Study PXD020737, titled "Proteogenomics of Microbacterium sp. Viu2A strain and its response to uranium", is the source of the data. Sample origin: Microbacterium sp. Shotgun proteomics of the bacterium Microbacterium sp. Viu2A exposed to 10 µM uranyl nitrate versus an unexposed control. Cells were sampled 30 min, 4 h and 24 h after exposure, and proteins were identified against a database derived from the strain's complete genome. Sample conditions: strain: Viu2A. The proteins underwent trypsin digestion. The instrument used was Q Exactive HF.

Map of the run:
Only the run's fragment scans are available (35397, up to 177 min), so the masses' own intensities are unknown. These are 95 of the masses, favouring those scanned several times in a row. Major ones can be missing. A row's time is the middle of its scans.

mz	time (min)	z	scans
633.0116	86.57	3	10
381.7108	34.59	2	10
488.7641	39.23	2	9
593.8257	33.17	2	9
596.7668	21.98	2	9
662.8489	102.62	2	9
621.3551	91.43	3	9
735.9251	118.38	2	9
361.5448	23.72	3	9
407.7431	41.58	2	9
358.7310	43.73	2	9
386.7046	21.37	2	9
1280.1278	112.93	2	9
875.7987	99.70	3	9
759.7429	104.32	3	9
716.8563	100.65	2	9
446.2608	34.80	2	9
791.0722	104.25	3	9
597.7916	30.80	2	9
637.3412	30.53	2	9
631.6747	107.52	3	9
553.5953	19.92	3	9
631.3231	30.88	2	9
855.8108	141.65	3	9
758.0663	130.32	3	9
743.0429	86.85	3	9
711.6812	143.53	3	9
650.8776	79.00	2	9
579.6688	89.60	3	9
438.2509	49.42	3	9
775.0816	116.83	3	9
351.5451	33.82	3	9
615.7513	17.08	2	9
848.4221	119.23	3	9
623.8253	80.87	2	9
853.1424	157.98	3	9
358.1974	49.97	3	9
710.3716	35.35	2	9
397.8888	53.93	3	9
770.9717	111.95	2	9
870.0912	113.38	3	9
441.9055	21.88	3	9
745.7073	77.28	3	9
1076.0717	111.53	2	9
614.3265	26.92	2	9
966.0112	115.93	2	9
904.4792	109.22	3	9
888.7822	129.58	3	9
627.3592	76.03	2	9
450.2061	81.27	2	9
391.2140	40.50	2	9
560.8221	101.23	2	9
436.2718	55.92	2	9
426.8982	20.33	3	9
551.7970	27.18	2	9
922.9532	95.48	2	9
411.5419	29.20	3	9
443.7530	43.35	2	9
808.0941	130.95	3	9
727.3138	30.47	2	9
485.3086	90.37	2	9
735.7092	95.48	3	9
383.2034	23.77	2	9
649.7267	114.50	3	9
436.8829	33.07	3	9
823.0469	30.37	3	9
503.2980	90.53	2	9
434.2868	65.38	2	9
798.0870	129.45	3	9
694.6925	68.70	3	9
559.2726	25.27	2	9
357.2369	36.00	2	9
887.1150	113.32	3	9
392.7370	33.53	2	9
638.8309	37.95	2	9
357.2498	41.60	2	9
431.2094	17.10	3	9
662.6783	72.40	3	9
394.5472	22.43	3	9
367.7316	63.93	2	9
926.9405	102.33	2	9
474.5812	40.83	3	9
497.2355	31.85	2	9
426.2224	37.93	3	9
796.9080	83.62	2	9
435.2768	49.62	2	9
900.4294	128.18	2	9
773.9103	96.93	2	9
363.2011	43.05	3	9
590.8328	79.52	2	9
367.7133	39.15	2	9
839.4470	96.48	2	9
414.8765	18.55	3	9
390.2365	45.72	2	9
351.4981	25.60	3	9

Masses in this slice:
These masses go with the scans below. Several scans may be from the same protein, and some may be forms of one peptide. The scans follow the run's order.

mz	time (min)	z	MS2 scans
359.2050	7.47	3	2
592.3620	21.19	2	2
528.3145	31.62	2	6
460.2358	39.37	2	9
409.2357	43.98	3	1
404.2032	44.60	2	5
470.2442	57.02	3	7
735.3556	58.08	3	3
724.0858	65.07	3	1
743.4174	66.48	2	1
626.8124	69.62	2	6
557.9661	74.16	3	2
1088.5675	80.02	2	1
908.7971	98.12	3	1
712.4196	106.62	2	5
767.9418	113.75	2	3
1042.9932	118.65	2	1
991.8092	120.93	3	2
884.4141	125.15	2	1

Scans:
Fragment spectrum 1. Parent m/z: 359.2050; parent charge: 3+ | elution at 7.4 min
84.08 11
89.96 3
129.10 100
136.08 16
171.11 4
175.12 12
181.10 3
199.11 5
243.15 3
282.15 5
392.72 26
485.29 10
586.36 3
ID: YKPTTPGRR
Confidence: fairly high, 90%
Protein: 50S ribosomal protein L2 (rplB, A0ACD4B3S3, Microbacterium maritypicum)
Annotation: imm(K-NH3) at 84.08, imm(Y) at 136.08, y1 at 175.12, y4++ at 243.15, y7++ at 392.72, y4 at 485.29

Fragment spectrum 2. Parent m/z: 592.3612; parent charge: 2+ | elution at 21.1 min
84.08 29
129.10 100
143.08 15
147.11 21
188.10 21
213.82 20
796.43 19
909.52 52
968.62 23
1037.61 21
ID: NTPDRLVLKK
Confidence: fairly high, 90%
Protein: 50S ribosomal protein L33 (rpmG, A0ACD4B5S9, Microbacterium maritypicum)
Annotation: imm(K-NH3) at 84.08, y1-H2O at 129.10, y1 at 147.11, a2 at 188.10, b7 at 796.43, b8 at 909.52, y8 at 968.62, b9 at 1037.61

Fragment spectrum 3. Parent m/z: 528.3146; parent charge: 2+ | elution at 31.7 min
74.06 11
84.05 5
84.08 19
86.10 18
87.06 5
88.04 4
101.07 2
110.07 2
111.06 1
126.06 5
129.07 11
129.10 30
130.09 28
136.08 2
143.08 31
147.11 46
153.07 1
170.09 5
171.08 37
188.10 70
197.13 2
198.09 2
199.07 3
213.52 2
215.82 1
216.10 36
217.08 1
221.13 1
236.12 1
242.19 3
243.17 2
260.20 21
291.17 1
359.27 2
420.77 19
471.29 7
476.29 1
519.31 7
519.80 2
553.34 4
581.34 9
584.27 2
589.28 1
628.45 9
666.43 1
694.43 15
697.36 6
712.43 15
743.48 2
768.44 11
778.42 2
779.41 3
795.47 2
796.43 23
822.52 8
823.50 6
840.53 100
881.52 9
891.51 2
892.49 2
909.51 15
Against scan 2, the neutral mass is about 128.09 Da lighter. Shared peaks include scan 2's b7, b8 and y1. Shifted by that mass: scan 2's y8 to 840.53 (y7 here).
ID: NTPDRLVLK
Confidence: high, 99%
Protein: 50S ribosomal protein L33 (rpmG, A0ACD4B5S9, Microbacterium maritypicum)
Annotation: imm(T) at 74.06, imm(K-NH3) at 84.08, imm(L/I) at 86.10, a1 at 87.06, imm(D) at 88.04, y1-H2O at 129.10, y1-NH3 at 130.09, y1 at 147.11, a2 at 188.10, b2-H2O at 198.09, b2-NH3 at 199.07, b2 at 216.10, y2-H2O at 242.19, y2-NH3 at 243.17, y2 at 260.20, y3 at 359.27, y7++ at 420.77, y8++ at 471.29, parent-H2O++ at 519.31, parent-NH3++ at 519.80, int. PDRLV at 581.34, b5 at 584.27, y5 at 628.45, int. PDRLVL at 694.43, b6 at 697.36, y6 at 743.48, a7 at 768.44, b7-H2O at 778.42, b7-NH3 at 779.41, b7 at 796.43, y7-H2O at 822.52, y7-NH3 at 823.50, y7 at 840.53, a8 at 881.52, b8-H2O at 891.51, b8-NH3 at 892.49, b8 at 909.51

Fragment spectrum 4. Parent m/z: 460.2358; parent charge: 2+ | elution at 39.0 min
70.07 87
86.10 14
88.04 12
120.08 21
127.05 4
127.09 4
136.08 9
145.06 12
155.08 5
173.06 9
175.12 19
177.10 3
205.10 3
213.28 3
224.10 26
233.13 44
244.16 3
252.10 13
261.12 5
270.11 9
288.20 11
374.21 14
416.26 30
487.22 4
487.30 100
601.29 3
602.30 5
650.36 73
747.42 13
ID: DGPYAQLR
Confidence: high, 99%
Protein: 50S ribosomal protein L2 (rplB, A0ACD4B3S3, Microbacterium maritypicum)
Annotation: imm(P) at 70.07, imm(L/I) at 86.10, a1 at 88.04, int. GP-CO at 127.09, imm(Y) at 136.08, a2 at 145.06, int. GP at 155.08, b2 at 173.06, y1 at 175.12, int. PY-CO at 233.13, b3-H2O at 252.10, int. PY at 261.12, b3 at 270.11, y2 at 288.20, y6++ at 374.21, y3 at 416.26, y4 at 487.30, y5 at 650.36, y6 at 747.42

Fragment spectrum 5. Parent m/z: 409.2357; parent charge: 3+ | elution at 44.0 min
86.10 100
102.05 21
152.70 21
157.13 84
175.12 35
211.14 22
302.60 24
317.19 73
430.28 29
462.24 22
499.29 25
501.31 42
ID: AKALDPEALAAR
Confidence: fairly high, 90%
Protein: SDR family oxidoreductase (F6W70_02640, A0AAD3X320, Microbacterium maritypicum)
Annotation: imm(L/I) at 86.10, imm(E) at 102.05, y1 at 175.12, y3 at 317.19, y4 at 430.28, b5 at 499.29, y5 at 501.31

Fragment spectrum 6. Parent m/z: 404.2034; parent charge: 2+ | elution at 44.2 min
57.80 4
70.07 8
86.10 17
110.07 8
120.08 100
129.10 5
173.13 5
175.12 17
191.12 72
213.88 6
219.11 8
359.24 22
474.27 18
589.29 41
ID: AFDDALR
Confidence: high, 99%
Protein: SDR family oxidoreductase (F6W70_02640, A0AAD3X320, Microbacterium maritypicum)
Annotation: imm(L/I) at 86.10, imm(F) at 120.08, y1 at 175.12, a2 at 191.12, b2 at 219.11, y3 at 359.24, y4 at 474.27, y5 at 589.29

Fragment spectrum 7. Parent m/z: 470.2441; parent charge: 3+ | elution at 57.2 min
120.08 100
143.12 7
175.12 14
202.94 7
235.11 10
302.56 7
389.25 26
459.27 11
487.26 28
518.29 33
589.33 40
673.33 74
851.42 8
ID: RGSSVADFAEITR
Confidence: high, 99%
Protein: 50S ribosomal protein L2 (rplB, A0ACD4B3S3, Microbacterium maritypicum)
Annotation: imm(F) at 120.08, y1 at 175.12, y3 at 389.25, a5 at 459.27, b5 at 487.26, y4 at 518.29, y5 at 589.33, b7 at 673.33, y7 at 851.42

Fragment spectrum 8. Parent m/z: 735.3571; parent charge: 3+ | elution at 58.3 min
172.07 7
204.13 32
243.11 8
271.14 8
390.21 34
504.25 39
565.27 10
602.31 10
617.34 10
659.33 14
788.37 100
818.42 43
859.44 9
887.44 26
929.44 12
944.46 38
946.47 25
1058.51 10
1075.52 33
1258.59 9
ID: C(cam)RATIGEVGNAEQSNINWGK
Confidence: high, 99%
Protein: 50S ribosomal protein L2 (rplB, A0ACD4B3S3, Microbacterium maritypicum)
Annotation: int. GN at 172.07, y2 at 204.13, int. GNA at 243.11, int. VGN at 271.14, y3 at 390.21, y4 at 504.25, b11++ at 565.27, b5 at 602.31, y5 at 617.34, b6 at 659.33, b7 at 788.37, y7 at 818.42, a8 at 859.44, b8 at 887.44, y8-NH3 at 929.44, b9 at 944.46, y8 at 946.47, b10 at 1058.51, y9 at 1075.52, b12 at 1258.59

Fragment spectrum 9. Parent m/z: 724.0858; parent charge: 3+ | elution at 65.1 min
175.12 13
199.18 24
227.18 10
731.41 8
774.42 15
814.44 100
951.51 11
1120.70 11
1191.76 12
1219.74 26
ID: LLAAGRPLSIQVHPTIEQAR
Confidence: fairly high, 90%
Protein: mannose-6-phosphate isomerase (manA, A0AAD3X4H6, Microbacterium maritypicum)
Annotation: y1 at 175.12, a2 at 199.18, b2 at 227.18, y7 at 814.44, y8 at 951.51, b11 at 1120.70, a12 at 1191.76, b12 at 1219.74

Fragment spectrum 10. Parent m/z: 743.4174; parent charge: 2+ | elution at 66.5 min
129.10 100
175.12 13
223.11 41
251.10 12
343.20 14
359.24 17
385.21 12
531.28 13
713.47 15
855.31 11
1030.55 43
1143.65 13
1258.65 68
ID: VKDLSDDQLIALR
Confidence: high, 98%
Protein: 30S ribosomal protein S13 (rpsM, A0ACD4B4K8, Microbacterium maritypicum)
Annotation: y1 at 175.12, b3 at 343.20, y3 at 359.24, y6 at 713.47, y9 at 1030.55, y10 at 1143.65, y11 at 1258.65

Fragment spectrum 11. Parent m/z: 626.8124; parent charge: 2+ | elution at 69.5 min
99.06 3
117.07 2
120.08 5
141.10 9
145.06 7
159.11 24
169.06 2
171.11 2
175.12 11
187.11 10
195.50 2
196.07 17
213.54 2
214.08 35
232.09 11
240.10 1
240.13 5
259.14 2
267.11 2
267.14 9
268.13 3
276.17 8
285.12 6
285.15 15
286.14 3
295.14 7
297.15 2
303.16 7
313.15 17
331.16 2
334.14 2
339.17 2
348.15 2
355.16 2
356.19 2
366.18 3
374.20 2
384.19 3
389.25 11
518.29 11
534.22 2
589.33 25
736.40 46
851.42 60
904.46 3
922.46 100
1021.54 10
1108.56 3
Relative to scan 7, this peptide measures about 156.10 Da lighter. Recurring here: scan 7's y1, y3, y4, y5 and y7. Shifted by that mass: scan 7's b5 to 331.16 (b4 here).
ID: GSSVADFAEITR
Confidence: high, 99%
Protein: 50S ribosomal protein L2 (rplB, A0ACD4B3S3, Microbacterium maritypicum)
Annotation: a2 at 117.07, imm(F) at 120.08, b2 at 145.06, int. SV-CO at 159.11, int. VA at 171.11, y1 at 175.12, int. SV at 187.11, b3-H2O at 214.08, b3 at 232.09, y2-NH3 at 259.14, y2 at 276.17, int. VAD at 286.14, a4 at 303.16, b4-H2O at 313.15, b4 at 331.16, int. ADF at 334.14, int. FAE at 348.15, b5-H2O at 384.19, y3 at 389.25, y4 at 518.29, y5 at 589.33, y6 at 736.40, y7 at 851.42, y8-H2O at 904.46, y8 at 922.46, y9 at 1021.54, y10 at 1108.56

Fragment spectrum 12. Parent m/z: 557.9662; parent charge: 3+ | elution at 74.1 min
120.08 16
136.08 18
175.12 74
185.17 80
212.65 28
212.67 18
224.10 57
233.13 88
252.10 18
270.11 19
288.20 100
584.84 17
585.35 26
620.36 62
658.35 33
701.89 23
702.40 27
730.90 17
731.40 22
Compared with scan 4, the neutral mass is about 752.42 Da heavier. Recurring here: that scan's b3, y1 and y2.
ID: DGPYAQLRLPSGEIR
Confidence: fairly high, 90%
Protein: 50S ribosomal protein L2 (rplB, A0ACD4B3S3, Microbacterium maritypicum)
Annotation: imm(Y) at 136.08, y1 at 175.12, b3-H2O at 252.10, b3 at 270.11, y2 at 288.20, y10++ at 584.84, y11++ at 620.36, y6 at 658.35, y12++ at 701.89

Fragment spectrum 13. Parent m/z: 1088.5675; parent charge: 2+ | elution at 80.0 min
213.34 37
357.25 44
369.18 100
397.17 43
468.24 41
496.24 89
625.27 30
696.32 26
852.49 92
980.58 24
ID: (pyro)-QGDIVESGAGADIKPGNNLPLK
Confidence: fairly high, 90%
Protein: 50S ribosomal protein L2 (rplB, A0ACD4B3S3, Microbacterium maritypicum)
Annotation: y3 at 357.25, a4 at 369.18, b4 at 397.17, a5 at 468.24, b5 at 496.24, b6 at 625.27, y8 at 852.49, y9 at 980.58

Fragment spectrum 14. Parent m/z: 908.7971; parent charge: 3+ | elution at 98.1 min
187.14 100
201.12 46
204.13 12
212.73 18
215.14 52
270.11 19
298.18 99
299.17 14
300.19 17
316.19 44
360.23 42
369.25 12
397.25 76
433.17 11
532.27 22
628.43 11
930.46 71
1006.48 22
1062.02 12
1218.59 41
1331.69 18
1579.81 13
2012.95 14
ID: TLTVVAQPGDYFTLC(cam)KPGMIGDGVGK
Confidence: fairly high, 90%
Protein: EfeM/EfeO family lipoprotein (NMQ05_10435, A0ACD4B1M9, Microbacterium maritypicum)
Annotation: a2 at 187.14, int. TV at 201.12, y2 at 204.13, b2 at 215.14, int. PGD at 270.11, b3-H2O at 298.18, int. VAQ at 299.17, int. TVV at 300.19, b3 at 316.19, y4 at 360.23, b4-H2O at 397.25, y6 at 532.27, y10 at 930.46, y19++ at 1006.48, y12 at 1218.59, y13 at 1331.69, y15 at 1579.81

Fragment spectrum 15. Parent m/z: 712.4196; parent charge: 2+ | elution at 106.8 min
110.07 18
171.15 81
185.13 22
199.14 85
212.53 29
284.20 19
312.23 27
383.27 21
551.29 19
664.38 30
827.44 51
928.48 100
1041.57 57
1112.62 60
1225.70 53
ID: VVIALTYIYGVGR
Confidence: high, 99%
Protein: 30S ribosomal protein S13 (rpsM, A0ACD4B4K8, Microbacterium maritypicum)
Annotation: a2 at 171.15, int. IA at 185.13, b2 at 199.14, int. VIA at 284.20, b3 at 312.23, b4 at 383.27, y5 at 551.29, y6 at 664.38, y7 at 827.44, y8 at 928.48, y9 at 1041.57, y10 at 1112.62, y11 at 1225.70

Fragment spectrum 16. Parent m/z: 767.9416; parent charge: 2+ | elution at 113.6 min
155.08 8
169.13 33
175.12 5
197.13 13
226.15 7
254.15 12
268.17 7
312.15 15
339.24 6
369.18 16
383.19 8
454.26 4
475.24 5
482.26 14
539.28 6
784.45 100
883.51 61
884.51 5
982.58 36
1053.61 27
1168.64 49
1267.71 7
ID: IGPVDAVVPLVGGWR
Confidence: high, 99%
Protein: SDR family oxidoreductase (F6W70_02640, A0AAD3X320, Microbacterium maritypicum)
Annotation: int. GP at 155.08, int. PV-CO at 169.13, y1 at 175.12, int. PV at 197.13, int. GPV at 254.15, b3 at 268.17, int. PVD at 312.15, int. GPVD at 369.18, int. PVDA at 383.19, a5 at 454.26, y4 at 475.24, b5 at 482.26, y7 at 784.45, y8 at 883.51, y9 at 982.58, y10 at 1053.61, y11 at 1168.64, y12 at 1267.71

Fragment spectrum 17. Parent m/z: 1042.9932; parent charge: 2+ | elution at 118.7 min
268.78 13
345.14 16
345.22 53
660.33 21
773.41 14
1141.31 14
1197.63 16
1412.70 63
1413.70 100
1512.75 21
ID: NDTDQVSEFYLLAEDGLR
Confidence: low, 60%
Protein: EfeM/EfeO family lipoprotein (NMQ05_10435, A0ACD4B1M9, Microbacterium maritypicum), if the peptide is right
Annotation: y3 at 345.22, y6 at 660.33, y7 at 773.41, y12 at 1412.70, y12 M+1 at 1413.70

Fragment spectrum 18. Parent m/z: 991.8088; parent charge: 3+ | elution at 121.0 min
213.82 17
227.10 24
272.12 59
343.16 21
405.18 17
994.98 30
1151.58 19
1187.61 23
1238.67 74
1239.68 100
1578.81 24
ID: VGDAEEAAELFGDVLQREEEAEVPAGSR
Confidence: low, 60%
Protein: Uncharacterized protein (NMQ05_14275, A0ACD4B3S5, Microbacterium maritypicum), if the peptide is right
Annotation: b3 at 272.12, b4 at 343.16, y18++ at 994.98, y21++ at 1151.58

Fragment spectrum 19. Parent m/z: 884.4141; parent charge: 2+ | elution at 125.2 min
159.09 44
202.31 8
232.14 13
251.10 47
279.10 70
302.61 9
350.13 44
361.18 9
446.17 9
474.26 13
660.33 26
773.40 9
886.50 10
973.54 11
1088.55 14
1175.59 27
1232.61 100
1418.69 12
ID: DYAWGSDSLLADLEGR
Confidence: high, 99%
Protein: mannose-6-phosphate isomerase (manA, A0AAD3X4H6, Microbacterium maritypicum)
Annotation: imm(W) at 159.09, y2 at 232.14, a2 at 251.10, b2 at 279.10, b3 at 350.13, y3 at 361.18, int. WGSD at 446.17, y4 at 474.26, y6 at 660.33, y7 at 773.40, y8 at 886.50, y9 at 973.54, y10 at 1088.55, y11 at 1175.59, y12 at 1232.61, y13 at 1418.69

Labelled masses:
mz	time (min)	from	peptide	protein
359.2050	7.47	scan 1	YKPTTPGRR	rplB
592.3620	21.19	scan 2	NTPDRLVLKK	rpmG
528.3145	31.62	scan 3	NTPDRLVLK	rpmG
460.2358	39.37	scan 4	DGPYAQLR	rplB
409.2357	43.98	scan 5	AKALDPEALAAR	SDR family oxidoreductase (A0AAD3X320)
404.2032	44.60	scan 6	AFDDALR	SDR family oxidoreductase (A0AAD3X320)
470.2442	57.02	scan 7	RGSSVADFAEITR	rplB
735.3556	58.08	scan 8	C(cam)RATIGEVGNAEQSNINWGK	rplB
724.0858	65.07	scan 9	LLAAGRPLSIQVHPTIEQAR	manA
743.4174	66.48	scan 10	VKDLSDDQLIALR	rpsM
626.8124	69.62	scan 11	GSSVADFAEITR	rplB
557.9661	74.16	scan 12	DGPYAQLRLPSGEIR	rplB
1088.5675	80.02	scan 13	(pyro)-QGDIVESGAGADIKPGNNLPLK	rplB
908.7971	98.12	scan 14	TLTVVAQPGDYFTLC(cam)KPGMIGDGVGK	EfeM/EfeO family lipoprotein (A0ACD4B1M9)
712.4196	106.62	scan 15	VVIALTYIYGVGR	rpsM
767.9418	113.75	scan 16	IGPVDAVVPLVGGWR	SDR family oxidoreductase (A0AAD3X320)
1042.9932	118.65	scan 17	NDTDQVSEFYLLAEDGLR (uncertain)	EfeM/EfeO family lipoprotein (A0ACD4B1M9), if the peptide is right
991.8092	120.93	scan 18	VGDAEEAAELFGDVLQREEEAEVPAGSR (uncertain)	Uncharacterized protein (A0ACD4B3S5), if the peptide is right
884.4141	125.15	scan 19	DYAWGSDSLLADLEGR	manA

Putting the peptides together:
- Scans 1, 4, 7, 8, 11, 12 and 13: 7 peptides of 50S ribosomal protein L2 (rplB, A0ACD4B3S3, Microbacterium maritypicum). These scans cover residues 6-26, 113-134, 169-183 and 189-208 of its 279 residues.
- Scans 2 and 3: 2 peptides of 50S ribosomal protein L33 (rpmG, A0ACD4B5S9, Microbacterium maritypicum). These scans cover residues 32-41 of its 56 residues.
- Scans 5, 6 and 16: 3 peptides of SDR family oxidoreductase (F6W70_02640, A0AAD3X320, Microbacterium maritypicum). These scans cover residues 76-90, 119-125 and 188-199 of its 219 residues.
- Scans 9 and 19: 2 peptides of mannose-6-phosphate isomerase (manA, A0AAD3X4H6, Microbacterium maritypicum). These scans cover residues 11-26 and 68-87 of its 376 residues.
- Scans 10 and 15: 2 peptides of 30S ribosomal protein S13 (rpsM, A0ACD4B4K8, Microbacterium maritypicum). These scans cover residues 15-27 and 45-57 of its 124 residues.